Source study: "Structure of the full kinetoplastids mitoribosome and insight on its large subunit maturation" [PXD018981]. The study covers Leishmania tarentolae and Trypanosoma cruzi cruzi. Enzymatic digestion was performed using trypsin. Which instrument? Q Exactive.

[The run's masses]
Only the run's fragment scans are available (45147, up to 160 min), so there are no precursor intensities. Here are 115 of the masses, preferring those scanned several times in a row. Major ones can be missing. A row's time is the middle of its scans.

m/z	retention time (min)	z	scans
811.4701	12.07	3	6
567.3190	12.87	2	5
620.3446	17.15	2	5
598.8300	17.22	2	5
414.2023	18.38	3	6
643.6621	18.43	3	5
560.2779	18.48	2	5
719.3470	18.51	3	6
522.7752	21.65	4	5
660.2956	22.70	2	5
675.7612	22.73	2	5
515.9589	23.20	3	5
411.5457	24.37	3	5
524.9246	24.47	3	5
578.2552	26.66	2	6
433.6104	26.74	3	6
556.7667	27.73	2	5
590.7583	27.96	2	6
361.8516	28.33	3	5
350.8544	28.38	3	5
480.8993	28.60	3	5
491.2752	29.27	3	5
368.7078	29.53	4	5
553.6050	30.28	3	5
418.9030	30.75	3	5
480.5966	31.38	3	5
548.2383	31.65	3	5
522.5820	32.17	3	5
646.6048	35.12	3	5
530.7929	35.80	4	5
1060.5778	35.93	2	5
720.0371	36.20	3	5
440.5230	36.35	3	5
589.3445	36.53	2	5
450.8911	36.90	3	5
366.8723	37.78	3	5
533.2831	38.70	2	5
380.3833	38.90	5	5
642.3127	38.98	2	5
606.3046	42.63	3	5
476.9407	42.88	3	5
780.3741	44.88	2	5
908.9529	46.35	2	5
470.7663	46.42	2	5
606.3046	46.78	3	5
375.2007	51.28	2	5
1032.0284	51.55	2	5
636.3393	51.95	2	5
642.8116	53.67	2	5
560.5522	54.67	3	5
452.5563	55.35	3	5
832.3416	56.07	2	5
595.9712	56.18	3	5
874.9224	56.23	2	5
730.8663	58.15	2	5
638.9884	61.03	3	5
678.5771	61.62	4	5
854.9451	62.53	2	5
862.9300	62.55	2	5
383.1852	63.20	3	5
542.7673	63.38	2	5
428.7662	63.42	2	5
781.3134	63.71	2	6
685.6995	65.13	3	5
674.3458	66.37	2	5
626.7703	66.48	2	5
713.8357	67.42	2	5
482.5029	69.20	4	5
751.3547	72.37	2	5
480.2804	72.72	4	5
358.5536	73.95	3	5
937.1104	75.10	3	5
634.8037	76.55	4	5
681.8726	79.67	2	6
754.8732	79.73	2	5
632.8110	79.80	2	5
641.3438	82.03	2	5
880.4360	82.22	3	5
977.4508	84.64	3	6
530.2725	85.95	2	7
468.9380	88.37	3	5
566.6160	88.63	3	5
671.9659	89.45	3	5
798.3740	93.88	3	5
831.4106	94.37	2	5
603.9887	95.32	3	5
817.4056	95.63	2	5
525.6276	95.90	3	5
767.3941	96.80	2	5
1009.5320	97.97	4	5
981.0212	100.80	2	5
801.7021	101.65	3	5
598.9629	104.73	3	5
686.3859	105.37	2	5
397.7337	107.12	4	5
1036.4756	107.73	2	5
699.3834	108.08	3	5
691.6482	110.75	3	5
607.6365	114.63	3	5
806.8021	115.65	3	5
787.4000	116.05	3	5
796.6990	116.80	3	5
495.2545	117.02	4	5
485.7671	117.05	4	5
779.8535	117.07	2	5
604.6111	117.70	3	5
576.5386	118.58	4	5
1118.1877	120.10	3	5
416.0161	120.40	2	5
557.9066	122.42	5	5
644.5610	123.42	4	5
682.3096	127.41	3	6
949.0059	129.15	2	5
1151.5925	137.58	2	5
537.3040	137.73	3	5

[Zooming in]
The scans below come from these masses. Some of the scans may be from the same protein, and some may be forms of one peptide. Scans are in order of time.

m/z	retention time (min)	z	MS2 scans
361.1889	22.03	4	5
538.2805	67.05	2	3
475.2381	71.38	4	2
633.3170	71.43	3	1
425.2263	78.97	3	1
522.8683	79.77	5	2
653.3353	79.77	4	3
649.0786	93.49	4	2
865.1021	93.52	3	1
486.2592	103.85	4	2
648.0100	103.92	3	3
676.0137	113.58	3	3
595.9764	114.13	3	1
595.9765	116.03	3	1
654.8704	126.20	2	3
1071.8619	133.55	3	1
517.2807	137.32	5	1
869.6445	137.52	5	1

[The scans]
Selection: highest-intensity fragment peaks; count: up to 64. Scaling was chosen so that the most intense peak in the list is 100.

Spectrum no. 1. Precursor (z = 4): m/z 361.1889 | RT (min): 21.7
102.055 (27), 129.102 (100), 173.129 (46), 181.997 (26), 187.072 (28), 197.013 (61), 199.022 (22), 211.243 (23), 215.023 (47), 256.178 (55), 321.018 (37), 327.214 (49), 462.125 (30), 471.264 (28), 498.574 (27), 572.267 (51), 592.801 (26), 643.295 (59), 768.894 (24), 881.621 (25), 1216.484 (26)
Shortlist:
1. RVASGEAKAEHMR [probable, 90%]
Ions assigned:
102.055 27 imm E
129.102 100 none
173.129 46 none
181.997 26 none
187.072 28 none
197.013 61 none
199.022 22 none
211.243 23 none
215.023 47 none
256.178 55 b2
321.018 37 none
327.214 49 b3
462.125 30 none
471.264 28 b5
498.574 27 none
572.267 51 y4
592.801 26 none
643.295 59 y5
768.894 24 none
881.621 25 none
1216.484 26 none

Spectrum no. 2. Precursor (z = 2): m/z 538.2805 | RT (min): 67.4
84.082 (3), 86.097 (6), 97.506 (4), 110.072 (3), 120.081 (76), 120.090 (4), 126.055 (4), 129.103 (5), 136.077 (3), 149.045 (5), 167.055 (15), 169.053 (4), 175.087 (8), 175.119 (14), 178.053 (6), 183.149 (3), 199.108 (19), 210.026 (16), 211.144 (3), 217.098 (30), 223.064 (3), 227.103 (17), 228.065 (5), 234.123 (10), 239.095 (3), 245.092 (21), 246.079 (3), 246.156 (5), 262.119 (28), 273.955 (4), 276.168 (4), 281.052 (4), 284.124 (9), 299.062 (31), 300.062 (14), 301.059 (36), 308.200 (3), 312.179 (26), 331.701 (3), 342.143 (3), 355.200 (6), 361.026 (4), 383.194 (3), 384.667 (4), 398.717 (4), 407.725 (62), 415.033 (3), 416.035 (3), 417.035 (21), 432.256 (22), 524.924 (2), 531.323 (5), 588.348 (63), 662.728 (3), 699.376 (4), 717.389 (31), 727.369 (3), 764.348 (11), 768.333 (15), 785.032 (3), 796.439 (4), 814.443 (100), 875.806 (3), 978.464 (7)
Shortlist:
1. FNPEGVGVTR [secure, 99%]
Ions assigned:
84.082 3 none
86.097 6 none
97.506 4 none
110.072 3 none
120.081 76 imm F
120.090 4 none
126.055 4 none
129.103 5 none
136.077 3 none
149.045 5 none
167.055 15 none
169.053 4 none
175.087 8 none
175.119 14 y1
178.053 6 none
183.149 3 none
199.108 19 internal PE-CO
210.026 16 none
211.144 3 none
217.098 30 none
223.064 3 none
227.103 17 internal PE
228.065 5 none
234.123 10 a2
239.095 3 none
245.092 21 b2-NH3
246.079 3 none
246.156 5 none
262.119 28 b2
273.955 4 none
276.168 4 y2
281.052 4 none
284.124 9 internal PEG
299.062 31 none
300.062 14 none
301.059 36 none
308.200 3 none
312.179 26 none
331.701 3 none
342.143 3 b3-NH3
355.200 6 none
361.026 4 none
383.194 3 internal PEGV
384.667 4 none
398.717 4 y8-H2O²⁺
407.725 62 y8²⁺
415.033 3 none
416.035 3 none
417.035 21 none
432.256 22 y4
524.924 2 none
531.323 5 y5
588.348 63 y6
662.728 3 none
699.376 4 y7-H2O
717.389 31 y7
727.369 3 none
764.348 11 none
768.333 15 none
785.032 3 none
796.439 4 y8-H2O
814.443 100 y8
875.806 3 none
978.464 7 none

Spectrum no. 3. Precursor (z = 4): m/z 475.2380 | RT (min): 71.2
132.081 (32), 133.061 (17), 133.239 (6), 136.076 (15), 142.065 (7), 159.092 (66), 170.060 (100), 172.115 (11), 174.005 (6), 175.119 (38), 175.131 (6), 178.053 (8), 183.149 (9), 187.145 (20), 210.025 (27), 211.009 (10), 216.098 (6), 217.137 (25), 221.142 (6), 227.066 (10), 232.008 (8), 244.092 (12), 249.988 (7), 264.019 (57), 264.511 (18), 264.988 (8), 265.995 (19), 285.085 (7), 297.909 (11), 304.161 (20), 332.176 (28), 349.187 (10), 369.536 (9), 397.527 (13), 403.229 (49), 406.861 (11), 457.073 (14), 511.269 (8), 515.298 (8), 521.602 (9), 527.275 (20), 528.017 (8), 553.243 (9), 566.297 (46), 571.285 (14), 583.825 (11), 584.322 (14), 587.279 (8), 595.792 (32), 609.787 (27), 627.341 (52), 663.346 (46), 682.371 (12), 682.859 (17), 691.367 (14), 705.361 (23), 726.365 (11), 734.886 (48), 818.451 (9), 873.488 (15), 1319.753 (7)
Shortlist:
1. WDQSQSHRPLPYVER [secure, 99%]
Ions assigned:
132.081 32 none
133.061 17 none
133.239 6 none
136.076 15 imm Y
142.065 7 none
159.092 66 imm W
170.060 100 none
172.115 11 none
174.005 6 none
175.119 38 y1
175.131 6 none
178.053 8 none
183.149 9 none
187.145 20 none
210.025 27 none
211.009 10 none
216.098 6 internal QS
217.137 25 none
221.142 6 none
227.066 10 none
232.008 8 none
244.092 12 internal DQ
249.988 7 none
264.019 57 none
264.511 18 none
264.988 8 none
265.995 19 none
285.085 7 none
297.909 11 none
304.161 20 y2
332.176 28 y5²⁺
349.187 10 none
369.536 9 none
397.527 13 none
403.229 49 y3
406.861 11 none
457.073 14 none
511.269 8 none
515.298 8 y8²⁺
521.602 9 none
527.275 20 none
528.017 8 none
553.243 9 b9-NH3²⁺
566.297 46 y4
571.285 14 y14³⁺
583.825 11 y9²⁺
584.322 14 y9²⁺+i
587.279 8 none
595.792 32 none
609.787 27 b10-NH3²⁺
627.341 52 y10²⁺
663.346 46 y5
682.371 12 y11-H2O²⁺
682.859 17 y11-NH3²⁺
691.367 14 y11²⁺
705.361 23 none
726.365 11 none
734.886 48 y12²⁺
818.451 9 none
873.488 15 y7
1319.753 7 none

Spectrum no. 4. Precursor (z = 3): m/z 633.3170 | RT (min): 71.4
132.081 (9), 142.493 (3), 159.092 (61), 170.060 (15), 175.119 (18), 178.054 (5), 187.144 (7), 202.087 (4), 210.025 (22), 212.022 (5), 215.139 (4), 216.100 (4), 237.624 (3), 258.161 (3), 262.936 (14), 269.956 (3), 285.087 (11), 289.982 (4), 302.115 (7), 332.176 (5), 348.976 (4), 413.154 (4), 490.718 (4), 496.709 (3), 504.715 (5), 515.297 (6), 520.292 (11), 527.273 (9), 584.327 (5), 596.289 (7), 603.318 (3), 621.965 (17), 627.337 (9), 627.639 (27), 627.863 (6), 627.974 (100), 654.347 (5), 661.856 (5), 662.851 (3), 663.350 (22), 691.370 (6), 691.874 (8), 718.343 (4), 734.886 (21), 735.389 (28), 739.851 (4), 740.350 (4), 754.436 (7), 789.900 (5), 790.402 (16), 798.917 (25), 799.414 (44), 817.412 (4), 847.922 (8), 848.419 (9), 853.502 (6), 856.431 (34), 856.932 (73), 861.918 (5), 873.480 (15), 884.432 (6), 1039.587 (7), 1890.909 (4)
Same neutral mass as scan 3, in a different charge state and at about the same time. The peaks in common include scan 3's y1, y5, y5²⁺, y7, y8²⁺, y10²⁺, y11²⁺ and y12²⁺.
Shortlist:
1. WDQSQSHRPLPYVER [secure, 99%]
Ions assigned:
132.081 9 none
142.493 3 none
159.092 61 imm W
170.060 15 none
175.119 18 y1
178.054 5 none
187.144 7 none
202.087 4 none
210.025 22 none
212.022 5 none
215.139 4 none
216.100 4 none
237.624 3 none
258.161 3 none
262.936 14 none
269.956 3 none
285.087 11 none
289.982 4 none
302.115 7 b2
332.176 5 y5²⁺
348.976 4 none
413.154 4 none
490.718 4 none
496.709 3 none
504.715 5 b8-NH3²⁺
515.297 6 y8²⁺
520.292 11 none
527.273 9 none
584.327 5 none
596.289 7 none
603.318 3 none
621.965 17 none
627.337 9 y10²⁺
627.639 27 precursor-NH3³⁺
627.863 6 none
627.974 100 none
654.347 5 none
661.856 5 none
662.851 3 none
663.350 22 y5
691.370 6 y11²⁺
691.874 8 y11²⁺+i
718.343 4 none
734.886 21 y12²⁺
735.389 28 y12²⁺+i
739.851 4 b12-NH3²⁺
740.350 4 b12-NH3²⁺+i
754.436 7 none
789.900 5 none
790.402 16 y13-NH3²⁺
798.917 25 y13²⁺
799.414 44 y13²⁺+i
817.412 4 none
847.922 8 y14-NH3²⁺
848.419 9 y14-NH3²⁺+i
853.502 6 none
856.431 34 y14²⁺
856.932 73 none
861.918 5 none
873.480 15 y7
884.432 6 none
1039.587 7 none
1890.909 4 none

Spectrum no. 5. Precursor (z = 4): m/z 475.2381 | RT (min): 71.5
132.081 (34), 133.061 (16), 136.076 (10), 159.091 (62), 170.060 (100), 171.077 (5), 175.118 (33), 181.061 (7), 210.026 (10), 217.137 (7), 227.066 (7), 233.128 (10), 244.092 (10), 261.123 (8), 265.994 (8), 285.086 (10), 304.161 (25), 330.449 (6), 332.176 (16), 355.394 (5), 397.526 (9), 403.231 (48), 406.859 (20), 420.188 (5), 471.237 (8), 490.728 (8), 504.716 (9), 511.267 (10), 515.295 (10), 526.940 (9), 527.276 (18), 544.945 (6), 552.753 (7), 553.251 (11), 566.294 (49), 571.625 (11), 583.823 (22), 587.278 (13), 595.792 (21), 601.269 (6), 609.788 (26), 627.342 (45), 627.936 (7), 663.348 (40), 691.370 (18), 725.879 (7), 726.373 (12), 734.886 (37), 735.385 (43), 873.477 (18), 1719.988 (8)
The same precursor as scan 3 and at about the same time. The peaks in common include that scan's y5, y5²⁺, y7, y8²⁺, y9²⁺, y10²⁺, y11²⁺ and y12²⁺.
Shortlist:
1. WDQSQSHRPLPYVER [secure, 99%]
Ions assigned:
132.081 34 none
133.061 16 none
136.076 10 imm Y
159.091 62 imm W
170.060 100 none
171.077 5 none
175.118 33 y1
181.061 7 none
210.026 10 none
217.137 7 none
227.066 7 none
233.128 10 internal PY-CO
244.092 10 internal DQ
261.123 8 internal PY
265.994 8 none
285.086 10 none
304.161 25 y2
330.449 6 none
332.176 16 y5²⁺
355.394 5 none
397.526 9 none
403.231 48 y3
406.859 20 none
420.188 5 none
471.237 8 none
490.728 8 none
504.716 9 b8-NH3²⁺
511.267 10 none
515.295 10 y8²⁺
526.940 9 none
527.276 18 none
544.945 6 none
552.753 7 b9-H2O²⁺
553.251 11 b9-NH3²⁺
566.294 49 y4
571.625 11 none
583.823 22 y9²⁺
587.278 13 none
595.792 21 none
601.269 6 none
609.788 26 b10-NH3²⁺
627.342 45 y10²⁺
627.936 7 none
663.348 40 y5
691.370 18 y11²⁺
725.879 7 y12-H2O²⁺
726.373 12 y12-NH3²⁺
734.886 37 y12²⁺
735.385 43 y12²⁺+i
873.477 18 y7
1719.988 8 none

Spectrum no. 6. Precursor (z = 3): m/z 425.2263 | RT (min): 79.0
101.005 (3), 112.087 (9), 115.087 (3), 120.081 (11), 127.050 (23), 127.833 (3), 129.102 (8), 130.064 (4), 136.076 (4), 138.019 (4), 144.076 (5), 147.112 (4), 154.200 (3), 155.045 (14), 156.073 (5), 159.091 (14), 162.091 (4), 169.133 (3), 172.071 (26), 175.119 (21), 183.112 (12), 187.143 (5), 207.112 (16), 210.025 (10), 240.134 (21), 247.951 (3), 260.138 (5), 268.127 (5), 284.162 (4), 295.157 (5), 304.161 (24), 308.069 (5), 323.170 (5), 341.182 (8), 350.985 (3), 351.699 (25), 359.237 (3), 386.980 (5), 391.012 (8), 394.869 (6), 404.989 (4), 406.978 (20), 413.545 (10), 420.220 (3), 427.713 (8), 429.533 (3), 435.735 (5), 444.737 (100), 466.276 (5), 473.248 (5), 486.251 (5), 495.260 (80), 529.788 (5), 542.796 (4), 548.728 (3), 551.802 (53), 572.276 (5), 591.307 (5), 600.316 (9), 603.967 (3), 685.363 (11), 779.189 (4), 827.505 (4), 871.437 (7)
Shortlist:
1. GNLTWLREER [secure, 99%]
Ions assigned:
101.005 3 none
112.087 9 imm R-NH3
115.087 3 none
120.081 11 none
127.050 23 none
127.833 3 none
129.102 8 none
130.064 4 none
136.076 4 none
138.019 4 none
144.076 5 a2
147.112 4 none
154.200 3 none
155.045 14 b2-NH3
156.073 5 none
159.091 14 imm W
162.091 4 none
169.133 3 none
172.071 26 b2
175.119 21 y1
183.112 12 none
187.143 5 none
207.112 16 none
210.025 10 none
240.134 21 none
247.951 3 none
260.138 5 none
268.127 5 b3-NH3
284.162 4 none
295.157 5 y4²⁺
304.161 24 y2
308.069 5 none
323.170 5 none
341.182 8 none
350.985 3 none
351.699 25 y5²⁺
359.237 3 none
386.980 5 none
391.012 8 none
394.869 6 none
404.989 4 none
406.978 20 none
413.545 10 none
420.220 3 none
427.713 8 none
429.533 3 none
435.735 5 y6-H2O²⁺
444.737 100 y6²⁺
466.276 5 none
473.248 5 none
486.251 5 y7-H2O²⁺
495.260 80 y7²⁺
529.788 5 none
542.796 4 y8-H2O²⁺
548.728 3 none
551.802 53 y8²⁺
572.276 5 b5
591.307 5 none
600.316 9 y9-NH3²⁺
603.967 3 none
685.363 11 b6
779.189 4 none
827.505 4 none
871.437 7 y6-NH3

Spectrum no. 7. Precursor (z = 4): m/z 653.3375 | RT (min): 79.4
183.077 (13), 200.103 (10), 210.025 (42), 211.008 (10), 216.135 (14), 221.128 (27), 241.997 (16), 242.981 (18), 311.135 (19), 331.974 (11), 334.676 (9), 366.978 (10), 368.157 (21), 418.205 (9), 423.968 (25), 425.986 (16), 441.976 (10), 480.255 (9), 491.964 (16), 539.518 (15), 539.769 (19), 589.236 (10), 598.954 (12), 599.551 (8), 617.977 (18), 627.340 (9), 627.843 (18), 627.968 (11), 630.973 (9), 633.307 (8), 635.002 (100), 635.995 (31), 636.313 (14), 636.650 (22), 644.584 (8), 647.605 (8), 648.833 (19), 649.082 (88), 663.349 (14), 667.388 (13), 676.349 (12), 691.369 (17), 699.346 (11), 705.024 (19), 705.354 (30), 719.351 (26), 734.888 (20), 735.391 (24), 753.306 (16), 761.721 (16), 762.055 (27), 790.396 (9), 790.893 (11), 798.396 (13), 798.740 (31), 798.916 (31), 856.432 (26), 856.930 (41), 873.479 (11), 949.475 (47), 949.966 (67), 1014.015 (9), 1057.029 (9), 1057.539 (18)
Relative to scan 4, the neutral mass is about 712.39 Da heavier. Recurring here: scan 4's y5, y7, y10²⁺, y11²⁺, y12²⁺, y13²⁺ and y14²⁺.
Shortlist:
1. QAQGISKWDQSQSHRPLPYVER [secure, 99%]
Ions assigned:
183.077 13 b2-NH3
200.103 10 b2
210.025 42 none
211.008 10 none
216.135 14 none
221.128 27 none
241.997 16 none
242.981 18 none
311.135 19 b3-NH3
331.974 11 none
334.676 9 none
366.978 10 none
368.157 21 b4-NH3
418.205 9 none
423.968 25 none
425.986 16 none
441.976 10 none
480.255 9 b5-H2O
491.964 16 none
539.518 15 none
539.769 19 none
589.236 10 none
598.954 12 none
599.551 8 none
617.977 18 none
627.340 9 y10²⁺
627.843 18 none
627.968 11 none
630.973 9 none
633.307 8 y15³⁺
635.002 100 none
635.995 31 none
636.313 14 none
636.650 22 none
644.584 8 none
647.605 8 none
648.833 19 precursor-H2O⁴⁺
649.082 88 precursor-NH3⁴⁺
663.349 14 y5
667.388 13 none
676.349 12 none
691.369 17 y11²⁺
699.346 11 none
705.024 19 y17³⁺
705.354 30 y17³⁺+i
719.351 26 none
734.888 20 y12²⁺
735.391 24 y12²⁺+i
753.306 16 none
761.721 16 y19³⁺
762.055 27 y19³⁺+i
790.396 9 y13-NH3²⁺
790.893 11 y13-NH3²⁺+i
798.396 13 none
798.740 31 none
798.916 31 y13²⁺
856.432 26 y14²⁺
856.930 41 y14²⁺+i
873.479 11 y7
949.475 47 y15²⁺
949.966 67 none
1014.015 9 b18-H2O²⁺
1057.029 9 y17²⁺
1057.539 18 y17²⁺+i

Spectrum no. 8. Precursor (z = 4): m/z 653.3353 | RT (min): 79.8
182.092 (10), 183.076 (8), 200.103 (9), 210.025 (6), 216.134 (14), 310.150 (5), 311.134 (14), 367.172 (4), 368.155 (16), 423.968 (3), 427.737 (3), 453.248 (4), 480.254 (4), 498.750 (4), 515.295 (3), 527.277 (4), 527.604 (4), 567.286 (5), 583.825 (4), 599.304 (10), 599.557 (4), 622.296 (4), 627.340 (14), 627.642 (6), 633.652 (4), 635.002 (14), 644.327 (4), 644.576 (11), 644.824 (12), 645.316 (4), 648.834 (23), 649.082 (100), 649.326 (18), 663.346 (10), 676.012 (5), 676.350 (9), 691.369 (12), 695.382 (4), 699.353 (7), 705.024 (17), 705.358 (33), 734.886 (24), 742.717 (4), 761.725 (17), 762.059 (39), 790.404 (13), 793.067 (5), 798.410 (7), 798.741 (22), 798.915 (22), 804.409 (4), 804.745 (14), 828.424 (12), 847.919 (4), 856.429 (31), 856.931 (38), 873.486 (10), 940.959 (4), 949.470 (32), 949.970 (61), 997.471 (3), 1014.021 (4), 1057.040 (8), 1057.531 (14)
Same precursor as scan 7 and at about the same time. The peaks in common include scan 7's y11²⁺, y12²⁺, y13²⁺, y14²⁺, y15²⁺, y17²⁺, y17³⁺ and y19³⁺.
Shortlist:
1. QAQGISKWDQSQSHRPLPYVER [secure, 99%]
Ions assigned:
182.092 10 b2-H2O
183.076 8 b2-NH3
200.103 9 b2
210.025 6 none
216.134 14 internal SK
310.150 5 b3-H2O
311.134 14 b3-NH3
367.172 4 b4-H2O
368.155 16 b4-NH3
423.968 3 none
427.737 3 none
453.248 4 none
480.254 4 b5-H2O
498.750 4 b9-H2O²⁺
515.295 3 y8²⁺
527.277 4 none
527.604 4 none
567.286 5 b6-H2O
583.825 4 y9²⁺
599.304 10 none
599.557 4 none
622.296 4 none
627.340 14 y10²⁺
627.642 6 none
633.652 4 none
635.002 14 none
644.327 4 none
644.576 11 none
644.824 12 none
645.316 4 none
648.834 23 precursor-H2O⁴⁺
649.082 100 precursor-NH3⁴⁺
649.326 18 none
663.346 10 y5
676.012 5 y16³⁺
676.350 9 y16³⁺+i
691.369 12 y11²⁺
695.382 4 b7-H2O
699.353 7 none
705.024 17 y17³⁺
705.358 33 y17³⁺+i
734.886 24 y12²⁺
742.717 4 y18³⁺
761.725 17 y19³⁺
762.059 39 y19³⁺+i
790.404 13 y13-NH3²⁺
793.067 5 none
798.410 7 none
798.741 22 none
798.915 22 y13²⁺
804.409 4 y20³⁺
804.745 14 none
828.424 12 none
847.919 4 y14-NH3²⁺
856.429 31 y14²⁺
856.931 38 y14²⁺+i
873.486 10 y7
940.959 4 y15-NH3²⁺
949.470 32 y15²⁺
949.970 61 y15²⁺+i
997.471 3 b9-NH3
1014.021 4 b18-H2O²⁺
1057.040 8 y17²⁺
1057.531 14 none

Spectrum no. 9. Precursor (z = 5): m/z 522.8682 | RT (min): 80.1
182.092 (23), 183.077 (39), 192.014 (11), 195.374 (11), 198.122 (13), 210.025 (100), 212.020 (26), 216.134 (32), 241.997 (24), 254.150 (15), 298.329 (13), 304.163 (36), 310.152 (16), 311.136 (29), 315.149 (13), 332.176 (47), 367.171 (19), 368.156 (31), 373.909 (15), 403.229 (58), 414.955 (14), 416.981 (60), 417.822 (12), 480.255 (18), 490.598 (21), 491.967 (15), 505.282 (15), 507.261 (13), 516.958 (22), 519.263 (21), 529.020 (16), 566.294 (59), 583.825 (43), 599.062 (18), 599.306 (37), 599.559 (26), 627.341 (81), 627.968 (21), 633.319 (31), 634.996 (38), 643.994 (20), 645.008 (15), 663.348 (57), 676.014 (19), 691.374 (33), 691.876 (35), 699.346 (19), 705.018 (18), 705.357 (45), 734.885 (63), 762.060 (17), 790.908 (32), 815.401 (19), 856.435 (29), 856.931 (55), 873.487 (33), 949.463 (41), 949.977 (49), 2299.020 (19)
Same neutral mass as scan 8, in a different charge state and at about the same time. The peaks in common include scan 8's y9²⁺, y10²⁺, y11²⁺, y12²⁺, y14²⁺, y15²⁺, y16³⁺ and y17³⁺.
Shortlist:
1. QAQGISKWDQSQSHRPLPYVER [secure, 99%]
Ions assigned:
182.092 23 b2-H2O
183.077 39 b2-NH3
192.014 11 none
195.374 11 none
198.122 13 internal SK-H2O
210.025 100 none
212.020 26 none
216.134 32 internal SK
241.997 24 none
254.150 15 none
298.329 13 none
304.163 36 y2
310.152 16 b3-H2O
311.136 29 b3-NH3
315.149 13 none
332.176 47 y5²⁺
367.171 19 b4-H2O
368.156 31 b4-NH3
373.909 15 none
403.229 58 y3
414.955 14 none
416.981 60 none
417.822 12 none
480.255 18 b5-H2O
490.598 21 none
491.967 15 none
505.282 15 none
507.261 13 none
516.958 22 none
519.263 21 precursor-H2O⁵⁺
529.020 16 none
566.294 59 y4
583.825 43 y9²⁺
599.062 18 none
599.306 37 none
599.559 26 none
627.341 81 y10²⁺
627.968 21 none
633.319 31 y15³⁺
634.996 38 none
643.994 20 none
645.008 15 none
663.348 57 y5
676.014 19 y16³⁺
691.374 33 y11²⁺
691.876 35 y11²⁺+i
699.346 19 none
705.018 18 y17³⁺
705.357 45 y17³⁺+i
734.885 63 y12²⁺
762.060 17 none
790.908 32 none
815.401 19 none
856.435 29 y14²⁺
856.931 55 y14²⁺+i
873.487 33 y7
949.463 41 y15²⁺
949.977 49 none
2299.020 19 none

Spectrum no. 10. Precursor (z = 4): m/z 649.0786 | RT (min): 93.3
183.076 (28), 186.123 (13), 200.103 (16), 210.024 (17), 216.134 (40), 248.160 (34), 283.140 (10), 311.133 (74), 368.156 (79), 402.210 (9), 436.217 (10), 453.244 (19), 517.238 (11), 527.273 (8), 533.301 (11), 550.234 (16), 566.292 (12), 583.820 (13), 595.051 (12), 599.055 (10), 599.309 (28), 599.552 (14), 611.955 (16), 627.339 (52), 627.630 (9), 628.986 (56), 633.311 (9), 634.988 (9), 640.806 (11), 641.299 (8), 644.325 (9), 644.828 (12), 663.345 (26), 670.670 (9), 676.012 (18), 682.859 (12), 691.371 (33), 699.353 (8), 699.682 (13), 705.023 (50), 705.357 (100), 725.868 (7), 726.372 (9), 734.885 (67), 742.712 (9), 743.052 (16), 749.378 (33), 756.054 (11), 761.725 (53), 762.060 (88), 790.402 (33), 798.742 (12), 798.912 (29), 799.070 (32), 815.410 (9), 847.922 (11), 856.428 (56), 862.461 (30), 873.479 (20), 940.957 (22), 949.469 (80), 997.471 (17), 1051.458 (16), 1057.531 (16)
Compared with scan 9, this peptide measures about 17.02 Da lighter. The peaks in common include that scan's y10²⁺, y11²⁺, y12²⁺, y14²⁺, y15²⁺, y15³⁺, y16³⁺ and y17³⁺.
Shortlist:
1. [Gln->pyro-Glu]-QAQGISKWDQSQSHRPLPYVER [secure, 99%]
Ions assigned:
183.076 28 b2
186.123 13 none
200.103 16 internal AQ
210.024 17 none
216.134 40 internal SK
248.160 34 none
283.140 10 a3
311.133 74 b3
368.156 79 b4
402.210 9 internal SKW
436.217 10 none
453.244 19 none
517.238 11 internal SKWD
527.273 8 none
533.301 11 none
550.234 16 none
566.292 12 y4
583.820 13 y9²⁺
595.051 12 none
599.055 10 none
599.309 28 none
599.552 14 none
611.955 16 none
627.339 52 y10²⁺
627.630 9 none
628.986 56 none
633.311 9 y15³⁺
634.988 9 none
640.806 11 none
641.299 8 none
644.325 9 b17³⁺
644.828 12 precursor-NH3⁴⁺
663.345 26 y5
670.670 9 none
676.012 18 y16³⁺
682.859 12 y11-NH3²⁺
691.371 33 y11²⁺
699.353 8 none
699.682 13 none
705.023 50 y17³⁺
705.357 100 y17³⁺+i
725.868 7 none
726.372 9 y12-NH3²⁺
734.885 67 y12²⁺
742.712 9 y18³⁺
743.052 16 y18³⁺+i
749.378 33 none
756.054 11 none
761.725 53 y19³⁺
762.060 88 y19³⁺+i
790.402 33 y13-NH3²⁺
798.742 12 none
798.912 29 y13²⁺
799.070 32 none
815.410 9 none
847.922 11 y14-NH3²⁺
856.428 56 y14²⁺
862.461 30 none
873.479 20 y7
940.957 22 y15-NH3²⁺
949.469 80 y15²⁺
997.471 17 b9
1051.458 16 none
1057.531 16 none

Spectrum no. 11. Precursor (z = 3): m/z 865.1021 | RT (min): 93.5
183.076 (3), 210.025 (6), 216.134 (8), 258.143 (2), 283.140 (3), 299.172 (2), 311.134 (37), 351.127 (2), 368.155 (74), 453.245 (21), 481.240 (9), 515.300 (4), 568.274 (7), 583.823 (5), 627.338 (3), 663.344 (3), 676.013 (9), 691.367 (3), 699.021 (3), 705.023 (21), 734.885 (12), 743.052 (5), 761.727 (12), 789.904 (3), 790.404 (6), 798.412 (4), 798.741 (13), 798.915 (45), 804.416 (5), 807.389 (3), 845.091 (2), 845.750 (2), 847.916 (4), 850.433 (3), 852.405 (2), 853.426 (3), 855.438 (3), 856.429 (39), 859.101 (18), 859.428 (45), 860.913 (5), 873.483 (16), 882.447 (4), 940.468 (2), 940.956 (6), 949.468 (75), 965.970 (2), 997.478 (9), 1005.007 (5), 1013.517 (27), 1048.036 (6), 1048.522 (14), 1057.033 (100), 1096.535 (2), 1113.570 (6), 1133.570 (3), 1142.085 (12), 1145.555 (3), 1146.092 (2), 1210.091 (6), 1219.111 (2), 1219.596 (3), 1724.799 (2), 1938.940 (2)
The same neutral mass as scan 10, at another charge and at about the same time. The peaks in common include scan 10's y9²⁺, y10²⁺, y11²⁺, y12²⁺, y13²⁺, y14²⁺, y15²⁺ and y19³⁺.
Shortlist:
1. [Gln->pyro-Glu]-QAQGISKWDQSQSHRPLPYVER [secure, 99%]
Ions assigned:
183.076 3 b2
210.025 6 none
216.134 8 internal SK
258.143 2 internal GIS
283.140 3 a3
299.172 2 internal QGI
311.134 37 b3
351.127 2 b4-NH3
368.155 74 b4
453.245 21 a5
481.240 9 b5
515.300 4 y8²⁺
568.274 7 b6
583.823 5 y9²⁺
627.338 3 y10²⁺
663.344 3 y5
676.013 9 none
691.367 3 y11²⁺
699.021 3 none
705.023 21 none
734.885 12 y12²⁺
743.052 5 none
761.727 12 y19³⁺
789.904 3 y13-H2O²⁺
790.404 6 y13-NH3²⁺
798.412 4 none
798.741 13 none
798.915 45 y13²⁺
804.416 5 y20³⁺
807.389 3 none
845.091 2 none
845.750 2 none
847.916 4 y14-NH3²⁺
850.433 3 none
852.405 2 b15-NH3²⁺
853.426 3 none
855.438 3 none
856.429 39 y14²⁺
859.101 18 precursor-H2O³⁺
859.428 45 precursor-NH3³⁺
860.913 5 b15²⁺
873.483 16 y7
882.447 4 b8
940.468 2 y15-H2O²⁺
940.956 6 y15-NH3²⁺
949.468 75 y15²⁺
965.970 2 b17²⁺
997.478 9 b9
1005.007 5 y16-NH3²⁺
1013.517 27 y16²⁺
1048.036 6 y17-H2O²⁺
1048.522 14 y17-NH3²⁺
1057.033 100 y17²⁺
1096.535 2 none
1113.570 6 y18²⁺
1133.570 3 y19-NH3²⁺
1142.085 12 y19²⁺
1145.555 3 none
1146.092 2 none
1210.091 6 b21²⁺
1219.111 2 none
1219.596 3 none
1724.799 2 none
1938.940 2 none

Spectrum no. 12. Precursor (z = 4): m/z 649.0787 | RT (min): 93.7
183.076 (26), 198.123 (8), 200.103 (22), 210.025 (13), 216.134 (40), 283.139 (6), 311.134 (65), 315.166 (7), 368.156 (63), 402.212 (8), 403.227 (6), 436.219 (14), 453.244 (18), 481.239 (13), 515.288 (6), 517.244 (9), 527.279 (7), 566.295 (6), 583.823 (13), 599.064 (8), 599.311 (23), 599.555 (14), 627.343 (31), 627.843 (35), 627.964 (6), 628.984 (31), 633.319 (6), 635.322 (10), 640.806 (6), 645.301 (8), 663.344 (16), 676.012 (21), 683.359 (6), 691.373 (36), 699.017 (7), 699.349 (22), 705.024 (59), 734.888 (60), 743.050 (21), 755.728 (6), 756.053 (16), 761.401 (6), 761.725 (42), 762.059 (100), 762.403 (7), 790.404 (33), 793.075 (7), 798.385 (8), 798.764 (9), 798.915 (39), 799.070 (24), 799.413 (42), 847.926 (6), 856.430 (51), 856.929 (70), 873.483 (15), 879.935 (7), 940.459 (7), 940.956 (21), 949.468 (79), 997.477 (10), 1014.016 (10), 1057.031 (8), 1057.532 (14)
The same precursor as scan 10 and at about the same time. The peaks in common include scan 10's y12²⁺, y13²⁺, y14²⁺, y15²⁺, y15³⁺, y16³⁺, y17³⁺ and y19³⁺.
Shortlist:
1. [Gln->pyro-Glu]-QAQGISKWDQSQSHRPLPYVER [secure, 99%]
Ions assigned:
183.076 26 b2
198.123 8 internal SK-H2O
200.103 22 internal AQ
210.025 13 none
216.134 40 internal SK
283.139 6 a3
311.134 65 b3
315.166 7 none
368.156 63 b4
402.212 8 internal SKW
403.227 6 y3
436.219 14 none
453.244 18 a5
481.239 13 b5
515.288 6 none
517.244 9 internal SKWD
527.279 7 none
566.295 6 y4
583.823 13 y9²⁺
599.064 8 none
599.311 23 none
599.555 14 none
627.343 31 y10²⁺
627.843 35 y10²⁺+i
627.964 6 none
628.984 31 none
633.319 6 y15³⁺
635.322 10 none
640.806 6 none
645.301 8 none
663.344 16 y5
676.012 21 y16³⁺
683.359 6 none
691.373 36 y11²⁺
699.017 7 none
699.349 22 none
705.024 59 y17³⁺
734.888 60 y12²⁺
743.050 21 none
755.728 6 none
756.053 16 none
761.401 6 none
761.725 42 y19³⁺
762.059 100 y19³⁺+i
762.403 7 none
790.404 33 y13-NH3²⁺
793.075 7 none
798.385 8 none
798.764 9 none
798.915 39 y13²⁺
799.070 24 none
799.413 42 y13²⁺+i
847.926 6 none
856.430 51 y14²⁺
856.929 70 y14²⁺+i
873.483 15 y7
879.935 7 none
940.459 7 y15-H2O²⁺
940.956 21 y15-NH3²⁺
949.468 79 y15²⁺
997.477 10 b9
1014.016 10 none
1057.031 8 y17²⁺
1057.532 14 y17²⁺+i

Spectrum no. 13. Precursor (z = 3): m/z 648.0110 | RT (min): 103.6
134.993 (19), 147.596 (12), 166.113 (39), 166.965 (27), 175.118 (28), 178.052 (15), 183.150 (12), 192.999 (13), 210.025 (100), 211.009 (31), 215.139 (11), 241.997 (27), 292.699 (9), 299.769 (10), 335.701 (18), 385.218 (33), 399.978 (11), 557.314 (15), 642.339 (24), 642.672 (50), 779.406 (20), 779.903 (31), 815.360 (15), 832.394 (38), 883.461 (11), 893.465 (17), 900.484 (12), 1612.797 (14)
Shortlist:
1. RLDFEGNPLTELPERR [secure, 99%]
Ions assigned:
134.993 19 none
147.596 12 none
166.113 39 y2²⁺
166.965 27 none
175.118 28 y1
178.052 15 none
183.150 12 none
192.999 13 none
210.025 100 none
211.009 31 none
215.139 11 internal LT
241.997 27 none
292.699 9 none
299.769 10 none
335.701 18 y5²⁺
385.218 33 b3
399.978 11 none
557.314 15 y4
642.339 24 precursor-NH3³⁺
642.672 50 precursor-NH3³⁺+i
779.406 20 y13²⁺
779.903 31 y13²⁺+i
815.360 15 b7-NH3
832.394 38 b7
883.461 11 y7-NH3
893.465 17 y15²⁺
900.484 12 y7
1612.797 14 none

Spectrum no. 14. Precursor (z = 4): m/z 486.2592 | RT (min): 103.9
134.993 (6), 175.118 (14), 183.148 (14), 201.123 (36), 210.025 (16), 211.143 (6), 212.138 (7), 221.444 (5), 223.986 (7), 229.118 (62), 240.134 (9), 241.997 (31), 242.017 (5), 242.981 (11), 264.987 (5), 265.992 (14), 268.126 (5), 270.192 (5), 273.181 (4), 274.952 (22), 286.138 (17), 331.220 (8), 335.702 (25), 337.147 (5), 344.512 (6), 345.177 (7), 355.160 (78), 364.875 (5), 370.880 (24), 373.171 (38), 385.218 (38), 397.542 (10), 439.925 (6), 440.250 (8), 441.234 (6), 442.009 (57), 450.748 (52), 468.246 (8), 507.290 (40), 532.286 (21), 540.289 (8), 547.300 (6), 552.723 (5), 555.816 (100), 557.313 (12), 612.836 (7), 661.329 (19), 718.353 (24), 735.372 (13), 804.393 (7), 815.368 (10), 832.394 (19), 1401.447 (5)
The same neutral mass as scan 13, at another charge and at about the same time. Shared peaks include that scan's b3, b7, y1, y4 and y5²⁺.
Shortlist:
1. RLDFEGNPLTELPERR [secure, 99%]
Ions assigned:
134.993 6 none
175.118 14 y1
183.148 14 internal PL-CO
201.123 36 internal LD-CO
210.025 16 none
211.143 6 internal PL
212.138 7 none
221.444 5 none
223.986 7 none
229.118 62 internal LD
240.134 9 none
241.997 31 none
242.017 5 none
242.981 11 none
264.987 5 none
265.992 14 none
268.126 5 none
270.192 5 b2
273.181 4 none
274.952 22 none
286.138 17 none
331.220 8 y2
335.702 25 y5²⁺
337.147 5 none
344.512 6 none
345.177 7 none
355.160 78 none
364.875 5 none
370.880 24 y9³⁺
373.171 38 none
385.218 38 b3
397.542 10 none
439.925 6 none
440.250 8 none
441.234 6 internal PLTE
442.009 57 none
450.748 52 y7²⁺
468.246 8 none
507.290 40 y8²⁺
532.286 21 b4
540.289 8 y4-NH3
547.300 6 y9-NH3²⁺
552.723 5 none
555.816 100 y9²⁺
557.313 12 y4
612.836 7 y10²⁺
661.329 19 b5
718.353 24 b6
735.372 13 none
804.393 7 a7
815.368 10 b7-NH3
832.394 19 b7
1401.447 5 none

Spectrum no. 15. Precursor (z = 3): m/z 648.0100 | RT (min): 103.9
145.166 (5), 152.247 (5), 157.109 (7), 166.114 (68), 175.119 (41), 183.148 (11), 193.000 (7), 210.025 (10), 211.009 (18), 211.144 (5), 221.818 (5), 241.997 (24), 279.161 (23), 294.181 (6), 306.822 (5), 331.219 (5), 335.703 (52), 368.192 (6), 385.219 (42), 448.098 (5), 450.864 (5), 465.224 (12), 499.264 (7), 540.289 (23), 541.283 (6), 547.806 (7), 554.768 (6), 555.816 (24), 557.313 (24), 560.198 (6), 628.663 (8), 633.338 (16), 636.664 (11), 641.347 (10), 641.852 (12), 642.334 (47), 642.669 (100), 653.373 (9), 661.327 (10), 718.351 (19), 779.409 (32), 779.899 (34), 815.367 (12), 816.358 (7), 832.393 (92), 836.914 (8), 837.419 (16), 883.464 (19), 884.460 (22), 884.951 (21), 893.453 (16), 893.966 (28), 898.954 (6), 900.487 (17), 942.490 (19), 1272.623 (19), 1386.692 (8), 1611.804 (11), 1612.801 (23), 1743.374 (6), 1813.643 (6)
The same neutral mass as scan 14, at another charge and at about the same time. Shared peaks include that scan's b5, b6, b7, y1, y2, y4, y5²⁺ and y9²⁺.
Shortlist:
1. RLDFEGNPLTELPERR [secure, 99%]
Ions assigned:
145.166 5 none
152.247 5 none
157.109 7 y1-H2O
166.114 68 y2²⁺
175.119 41 y1
183.148 11 internal PL-CO
193.000 7 none
210.025 10 none
211.009 18 none
211.144 5 internal PL
221.818 5 none
241.997 24 none
279.161 23 y4²⁺
294.181 6 none
306.822 5 none
331.219 5 y2
335.703 52 y5²⁺
368.192 6 b3-NH3
385.219 42 b3
448.098 5 none
450.864 5 none
465.224 12 b8²⁺
499.264 7 none
540.289 23 y4-NH3
541.283 6 none
547.806 7 none
554.768 6 none
555.816 24 y9²⁺
557.313 24 y4
560.198 6 none
628.663 8 none
633.338 16 a5
636.664 11 none
641.347 10 y11²⁺
641.852 12 y11²⁺+i
642.334 47 precursor-NH3³⁺
642.669 100 precursor-NH3³⁺+i
653.373 9 y5-NH3
661.327 10 b5
718.351 19 b6
779.409 32 y13²⁺
779.899 34 none
815.367 12 b7-NH3
816.358 7 none
832.393 92 b7
836.914 8 y14²⁺
837.419 16 y14²⁺+i
883.464 19 y7-NH3
884.460 22 b15²⁺
884.951 21 y15-NH3²⁺
893.453 16 y15²⁺
893.966 28 none
898.954 6 none
900.487 17 y7
942.490 19 none
1272.623 19 b11
1386.692 8 none
1611.804 11 b14
1612.801 23 none
1743.374 6 none
1813.643 6 none

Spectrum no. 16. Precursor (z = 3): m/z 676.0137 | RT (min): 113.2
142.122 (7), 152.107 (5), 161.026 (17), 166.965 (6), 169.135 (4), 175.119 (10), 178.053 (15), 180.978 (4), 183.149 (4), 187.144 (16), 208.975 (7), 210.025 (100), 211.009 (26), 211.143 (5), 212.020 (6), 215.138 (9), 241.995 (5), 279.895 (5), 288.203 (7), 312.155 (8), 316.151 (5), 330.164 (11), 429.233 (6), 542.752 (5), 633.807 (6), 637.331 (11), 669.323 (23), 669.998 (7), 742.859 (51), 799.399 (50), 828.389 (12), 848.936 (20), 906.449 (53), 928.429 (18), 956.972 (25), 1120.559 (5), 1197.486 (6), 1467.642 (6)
Shortlist:
1. LTDVIFAETQRDGYELR [secure, 99%]
Ions assigned:
142.122 7 none
152.107 5 none
161.026 17 none
166.965 6 none
169.135 4 none
175.119 10 y1
178.053 15 none
180.978 4 none
183.149 4 none
187.144 16 a2
208.975 7 none
210.025 100 none
211.009 26 none
211.143 5 none
212.020 6 none
215.138 9 b2
241.995 5 none
279.895 5 none
288.203 7 y2
312.155 8 b3-H2O
316.151 5 internal TDV
330.164 11 b3
429.233 6 b4
542.752 5 none
633.807 6 y10²⁺
637.331 11 y5
669.323 23 y11²⁺
669.998 7 none
742.859 51 y12²⁺
799.399 50 y13²⁺
828.389 12 none
848.936 20 y14²⁺
906.449 53 y15²⁺
928.429 18 none
956.972 25 y16²⁺
1120.559 5 none
1197.486 6 none
1467.642 6 none

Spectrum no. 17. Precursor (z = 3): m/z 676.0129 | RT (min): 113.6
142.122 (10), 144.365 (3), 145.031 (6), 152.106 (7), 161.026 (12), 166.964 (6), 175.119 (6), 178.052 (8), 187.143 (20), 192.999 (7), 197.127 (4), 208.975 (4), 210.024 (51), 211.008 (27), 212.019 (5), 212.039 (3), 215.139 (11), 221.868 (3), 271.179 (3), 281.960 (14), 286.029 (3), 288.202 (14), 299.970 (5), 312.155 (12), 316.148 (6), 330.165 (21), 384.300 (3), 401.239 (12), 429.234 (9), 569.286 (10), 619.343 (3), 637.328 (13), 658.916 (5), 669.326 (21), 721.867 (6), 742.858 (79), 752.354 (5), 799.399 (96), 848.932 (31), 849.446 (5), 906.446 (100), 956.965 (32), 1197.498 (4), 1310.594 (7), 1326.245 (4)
The same precursor as scan 16 and at about the same time. Shared peaks include that scan's y2, y5, y11²⁺, y12²⁺, y13²⁺, y14²⁺, y15²⁺ and y16²⁺.
Shortlist:
1. LTDVIFAETQRDGYELR [secure, 99%]
Ions assigned:
142.122 10 none
144.365 3 none
145.031 6 none
152.106 7 none
161.026 12 none
166.964 6 none
175.119 6 y1
178.052 8 none
187.143 20 a2
192.999 7 none
197.127 4 b2-H2O
208.975 4 none
210.024 51 none
211.008 27 none
212.019 5 none
212.039 3 none
215.139 11 b2
221.868 3 none
271.179 3 y2-NH3
281.960 14 none
286.029 3 none
288.202 14 y2
299.970 5 none
312.155 12 b3-H2O
316.148 6 internal TDV
330.165 21 b3
384.300 3 none
401.239 12 a4
429.234 9 b4
569.286 10 y9²⁺
619.343 3 none
637.328 13 y5
658.916 5 none
669.326 21 y11²⁺
721.867 6 none
742.858 79 y12²⁺
752.354 5 y6
799.399 96 y13²⁺
848.932 31 y14²⁺
849.446 5 none
906.446 100 y15²⁺
956.965 32 y16²⁺
1197.498 4 none
1310.594 7 none
1326.245 4 none

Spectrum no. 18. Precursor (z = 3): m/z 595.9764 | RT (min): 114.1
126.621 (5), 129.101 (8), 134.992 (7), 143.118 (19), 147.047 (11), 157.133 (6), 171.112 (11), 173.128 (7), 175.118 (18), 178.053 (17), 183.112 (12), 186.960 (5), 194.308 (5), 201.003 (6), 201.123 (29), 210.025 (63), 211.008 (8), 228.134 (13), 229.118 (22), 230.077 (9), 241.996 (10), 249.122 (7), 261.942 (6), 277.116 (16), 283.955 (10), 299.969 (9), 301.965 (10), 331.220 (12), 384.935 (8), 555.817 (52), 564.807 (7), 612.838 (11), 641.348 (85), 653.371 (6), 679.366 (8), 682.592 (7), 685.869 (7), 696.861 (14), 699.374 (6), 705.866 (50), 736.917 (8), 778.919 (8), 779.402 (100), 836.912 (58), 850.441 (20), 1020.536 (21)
Relative to scan 14, this peptide measures about 156.10 Da lighter. The peaks in common include scan 14's y1, y2, y9²⁺ and y10²⁺. Shifted by that mass: that scan's b3 to 229.118 (b2 here).
Shortlist:
1. LDFEGNPLTELPERR [secure, 99%]
Ions assigned:
126.621 5 none
129.101 8 none
134.992 7 none
143.118 19 none
147.047 11 none
157.133 6 none
171.112 11 none
173.128 7 none
175.118 18 y1
178.053 17 none
183.112 12 none
186.960 5 none
194.308 5 none
201.003 6 none
201.123 29 a2
210.025 63 none
211.008 8 none
228.134 13 none
229.118 22 b2
230.077 9 none
241.996 10 none
249.122 7 internal FE-CO
261.942 6 none
277.116 16 internal FE
283.955 10 none
299.969 9 none
301.965 10 none
331.220 12 y2
384.935 8 none
555.817 52 y9²⁺
564.807 7 none
612.838 11 y10²⁺
641.348 85 y11²⁺
653.371 6 y5-NH3
679.366 8 none
682.592 7 none
685.869 7 none
696.861 14 y12-H2O²⁺
699.374 6 none
705.866 50 y12²⁺
736.917 8 none
778.919 8 none
779.402 100 y13²⁺
836.912 58 y14²⁺
850.441 20 none
1020.536 21 none

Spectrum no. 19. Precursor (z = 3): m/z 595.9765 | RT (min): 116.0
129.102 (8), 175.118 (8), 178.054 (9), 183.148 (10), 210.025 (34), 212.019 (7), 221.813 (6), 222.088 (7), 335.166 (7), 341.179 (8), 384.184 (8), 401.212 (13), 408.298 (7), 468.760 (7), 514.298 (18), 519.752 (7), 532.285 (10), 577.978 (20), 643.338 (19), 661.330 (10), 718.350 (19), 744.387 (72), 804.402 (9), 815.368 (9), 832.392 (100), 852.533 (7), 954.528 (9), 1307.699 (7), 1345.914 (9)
Compared with scan 14, this peptide measures about 156.10 Da lighter. Shared peaks include scan 14's b4, b5, b6, b7 and y1. Shifted by that mass: that scan's y4 to 401.212 (y3 here).
Shortlist:
1. RLDFEGNPLTELPER [secure, 99%]
Ions assigned:
129.102 8 none
175.118 8 y1
178.054 9 none
183.148 10 none
210.025 34 none
212.019 7 none
221.813 6 none
222.088 7 none
335.166 7 none
341.179 8 none
384.184 8 y3-NH3
401.212 13 y3
408.298 7 none
468.760 7 y8-H2O²⁺
514.298 18 y4
519.752 7 none
532.285 10 b4
577.978 20 none
643.338 19 y5
661.330 10 b5
718.350 19 b6
744.387 72 y6
804.402 9 a7
815.368 9 b7-NH3
832.392 100 b7
852.533 7 none
954.528 9 y8
1307.699 7 none
1345.914 9 none

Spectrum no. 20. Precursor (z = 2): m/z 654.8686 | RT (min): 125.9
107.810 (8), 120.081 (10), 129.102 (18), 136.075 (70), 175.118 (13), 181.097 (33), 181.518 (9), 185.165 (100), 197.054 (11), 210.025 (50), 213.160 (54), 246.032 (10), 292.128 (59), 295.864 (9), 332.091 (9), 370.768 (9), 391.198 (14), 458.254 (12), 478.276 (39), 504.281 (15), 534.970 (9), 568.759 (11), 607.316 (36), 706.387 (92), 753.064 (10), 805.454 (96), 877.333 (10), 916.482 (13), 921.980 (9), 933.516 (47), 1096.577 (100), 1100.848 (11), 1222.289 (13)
Shortlist:
1. VIYQVVEGVFR [secure, 99%]
Ions assigned:
107.810 8 none
120.081 10 imm F
129.102 18 none
136.075 70 imm Y
175.118 13 y1
181.097 33 none
181.518 9 none
185.165 100 a2
197.054 11 none
210.025 50 none
213.160 54 b2
246.032 10 none
292.128 59 internal YQ
295.864 9 none
332.091 9 none
370.768 9 none
391.198 14 internal YQV
458.254 12 y8-H2O²⁺
478.276 39 y4
504.281 15 b4
534.970 9 none
568.759 11 none
607.316 36 y5
706.387 92 y6
753.064 10 none
805.454 96 y7
877.333 10 none
916.482 13 y8-NH3
921.980 9 none
933.516 47 y8
1096.577 100 y9
1100.848 11 none
1222.289 13 none

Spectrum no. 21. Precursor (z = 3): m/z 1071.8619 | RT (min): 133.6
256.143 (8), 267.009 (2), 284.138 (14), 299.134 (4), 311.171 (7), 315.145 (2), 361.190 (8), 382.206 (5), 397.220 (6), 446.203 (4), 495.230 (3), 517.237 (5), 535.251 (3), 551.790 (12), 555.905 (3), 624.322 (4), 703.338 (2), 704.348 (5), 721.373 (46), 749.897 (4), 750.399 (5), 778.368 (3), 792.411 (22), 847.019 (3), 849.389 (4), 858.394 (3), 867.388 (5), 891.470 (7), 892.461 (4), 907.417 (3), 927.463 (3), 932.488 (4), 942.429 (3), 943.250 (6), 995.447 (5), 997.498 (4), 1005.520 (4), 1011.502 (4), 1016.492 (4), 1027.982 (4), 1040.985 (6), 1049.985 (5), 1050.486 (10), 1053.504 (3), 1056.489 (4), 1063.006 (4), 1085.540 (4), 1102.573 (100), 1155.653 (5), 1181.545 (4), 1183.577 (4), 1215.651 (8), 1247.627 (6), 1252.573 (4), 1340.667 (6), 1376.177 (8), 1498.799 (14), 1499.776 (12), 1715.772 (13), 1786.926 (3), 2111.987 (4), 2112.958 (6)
Shortlist:
1. GTSAFAWQWWHTQQPWLPNVAPPNHTR [probable, 90%]
Ions assigned:
256.143 8 internal PW-CO
267.009 2 none
284.138 14 internal PW
299.134 4 b4-H2O
311.171 7 internal PNV
315.145 2 internal WQ
361.190 8 y6²⁺
382.206 5 internal PNVA
397.220 6 internal PWL
446.203 4 b5-H2O
495.230 3 internal HTQQ
517.237 5 b6-H2O
535.251 3 b6
551.790 12 y10²⁺
555.905 3 none
624.322 4 y5
703.338 2 none
704.348 5 y6-NH3
721.373 46 y6
749.897 4 y13²⁺
750.399 5 y13²⁺+i
778.368 3 none
792.411 22 y7
847.019 3 none
849.389 4 b8
858.394 3 b14²⁺
867.388 5 none
891.470 7 y8
892.461 4 none
907.417 3 none
927.463 3 none
932.488 4 none
942.429 3 none
943.250 6 none
995.447 5 none
997.498 4 none
1005.520 4 y9
1011.502 4 none
1016.492 4 none
1027.982 4 none
1040.985 6 none
1049.985 5 none
1050.486 10 none
1053.504 3 none
1056.489 4 b17²⁺
1063.006 4 none
1085.540 4 y10-NH3
1102.573 100 y10
1155.653 5 none
1181.545 4 none
1183.577 4 none
1215.651 8 y11
1247.627 6 none
1252.573 4 none
1340.667 6 none
1376.177 8 none
1498.799 14 y13
1499.776 12 none
1715.772 13 b14
1786.926 3 none
2111.987 4 b17
2112.958 6 none

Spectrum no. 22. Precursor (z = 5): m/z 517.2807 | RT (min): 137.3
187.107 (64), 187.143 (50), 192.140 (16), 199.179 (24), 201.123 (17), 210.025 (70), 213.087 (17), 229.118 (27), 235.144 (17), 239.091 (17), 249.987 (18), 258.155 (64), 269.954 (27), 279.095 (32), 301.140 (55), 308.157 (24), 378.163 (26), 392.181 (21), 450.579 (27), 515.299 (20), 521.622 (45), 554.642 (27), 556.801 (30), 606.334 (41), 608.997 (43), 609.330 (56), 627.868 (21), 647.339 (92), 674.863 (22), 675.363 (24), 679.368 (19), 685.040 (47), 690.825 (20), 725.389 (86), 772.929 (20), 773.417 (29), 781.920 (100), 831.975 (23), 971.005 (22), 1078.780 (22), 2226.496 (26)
Shortlist:
1. SVETIIDYVLTHVSAARPDSRPR [secure, 99%]
Ions assigned:
187.107 64 b2
187.143 50 none
192.140 16 none
199.179 24 none
201.123 17 internal VE-CO
210.025 70 none
213.087 17 internal PD
229.118 27 internal VE
235.144 17 none
239.091 17 none
249.987 18 none
258.155 64 y4²⁺
269.954 27 none
279.095 32 internal DY
301.140 55 none
308.157 24 none
378.163 26 internal DYV
392.181 21 internal IDY
450.579 27 none
515.299 20 y4
521.622 45 y14³⁺
554.642 27 y15³⁺
556.801 30 y10²⁺
606.334 41 y11²⁺
608.997 43 y16³⁺
609.330 56 y16³⁺+i
627.868 21 none
647.339 92 y17³⁺
674.863 22 y12²⁺
675.363 24 y12²⁺+i
679.368 19 none
685.040 47 y18³⁺
690.825 20 none
725.389 86 y13²⁺
772.929 20 y14-H2O²⁺
773.417 29 y14-NH3²⁺
781.920 100 y14²⁺
831.975 23 none
971.005 22 none
1078.780 22 none
2226.496 26 none

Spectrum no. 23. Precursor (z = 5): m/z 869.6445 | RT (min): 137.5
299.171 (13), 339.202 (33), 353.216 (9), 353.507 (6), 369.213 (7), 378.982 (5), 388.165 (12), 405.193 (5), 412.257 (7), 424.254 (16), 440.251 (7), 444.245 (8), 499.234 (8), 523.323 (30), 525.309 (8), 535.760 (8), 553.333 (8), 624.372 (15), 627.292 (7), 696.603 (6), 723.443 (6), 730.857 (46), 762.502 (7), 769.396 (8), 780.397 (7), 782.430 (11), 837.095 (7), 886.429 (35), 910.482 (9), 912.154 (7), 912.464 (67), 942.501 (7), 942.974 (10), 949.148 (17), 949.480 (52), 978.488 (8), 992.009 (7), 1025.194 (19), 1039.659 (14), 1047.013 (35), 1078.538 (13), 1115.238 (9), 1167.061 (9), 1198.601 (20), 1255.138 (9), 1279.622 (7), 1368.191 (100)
Shortlist:
1. VTPAALAVMQQC[Carbamidomethyl]PLQPELGFVHALPVDSRDEILQEWER via the M+1 peak [favoured, 80%]
Ions assigned:
299.171 13 none
339.202 33 internal PLQ
353.216 9 internal PAAL
353.507 6 none
369.213 7 b4
378.982 5 none
388.165 12 internal MQQ
405.193 5 none
412.257 7 a5
424.254 16 internal PAALA
440.251 7 b5
444.245 8 none
499.234 8 internal QC[Carbamidomethyl]PL
523.323 30 internal PAALAV
525.309 8 none
535.760 8 none
553.333 8 b6
624.372 15 b7
627.292 7 none
696.603 6 none
723.443 6 b8
730.857 46 y11²⁺
762.502 7 none
769.396 8 none
780.397 7 y19³⁺
782.430 11 none
837.095 7 y21³⁺
886.429 35 y14²⁺
910.482 9 none
912.154 7 none
912.464 67 y23³⁺
942.501 7 none
942.974 10 y15²⁺
949.148 17 none
949.480 52 none
978.488 8 y16²⁺
992.009 7 none
1025.194 19 y26³⁺
1039.659 14 none
1047.013 35 y17²⁺
1078.538 13 y27³⁺
1115.238 9 none
1167.061 9 none
1198.601 20 y20²⁺
1255.138 9 y21²⁺
1279.622 7 none
1368.191 100 y23²⁺

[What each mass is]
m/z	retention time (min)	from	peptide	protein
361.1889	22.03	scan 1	RVASGEAKAEHMR	Uncharacterized protein (A0A7J6XVR2)
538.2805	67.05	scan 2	FNPEGVGVTR	Uncharacterized protein (A0A7J6XVR2)
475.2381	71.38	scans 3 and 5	WDQSQSHRPLPYVER	Uncharacterized protein (A0A7J6XVR2)
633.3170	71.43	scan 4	WDQSQSHRPLPYVER	Uncharacterized protein (A0A7J6XVR2)
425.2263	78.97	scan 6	GNLTWLREER	Uncharacterized protein (A0A7J6XVR2)
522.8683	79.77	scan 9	QAQGISKWDQSQSHRPLPYVER	Uncharacterized protein (A0A7J6XVR2)
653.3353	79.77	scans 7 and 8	QAQGISKWDQSQSHRPLPYVER	Uncharacterized protein (A0A7J6XVR2)
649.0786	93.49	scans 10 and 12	[Gln->pyro-Glu]-QAQGISKWDQSQSHRPLPYVER	Uncharacterized protein (A0A7J6XVR2)
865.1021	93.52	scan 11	[Gln->pyro-Glu]-QAQGISKWDQSQSHRPLPYVER	Uncharacterized protein (A0A7J6XVR2)
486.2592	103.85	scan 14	RLDFEGNPLTELPERR	Uncharacterized protein (A0A7J6XVR2)
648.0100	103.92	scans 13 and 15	RLDFEGNPLTELPERR	Uncharacterized protein (A0A7J6XVR2)
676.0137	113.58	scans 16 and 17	LTDVIFAETQRDGYELR	Uncharacterized protein (A0A7J6XVR2)
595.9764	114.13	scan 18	LDFEGNPLTELPERR	Uncharacterized protein (A0A7J6XVR2)
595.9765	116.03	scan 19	RLDFEGNPLTELPER	Uncharacterized protein (A0A7J6XVR2)
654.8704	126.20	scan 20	VIYQVVEGVFR	Uncharacterized protein (A0A7J6XVR2)
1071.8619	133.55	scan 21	GTSAFAWQWWHTQQPWLPNVAPPNHTR	Uncharacterized protein (A0A7J6XVR2)
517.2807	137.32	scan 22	SVETIIDYVLTHVSAARPDSRPR	Uncharacterized protein (A0A7J6XVR2)
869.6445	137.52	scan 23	VTPAALAVMQQC[Carbamidomethyl]PLQPELGFVHALPVDSRDEILQEWER via the M+1 peak (uncertain)	Uncharacterized protein (A0A7J6XVR2), if the peptide is right

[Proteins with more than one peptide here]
- Scans 1, 2, 3, 4, 5, 6, 7, 8, 9, 10, 11, 12, 13, 14, 15, 16, 17, 18, 19, 20, 21 and 22: 12 peptides of Uncharacterized protein (ECC02_008699, A0A7J6XVR2, Trypanosoma cruzi). These scans cover residues 36-94, 137-169, 185-195, 208-230, 291-300 and 311-323 of its 339 residues. Scan 23 may belong here too.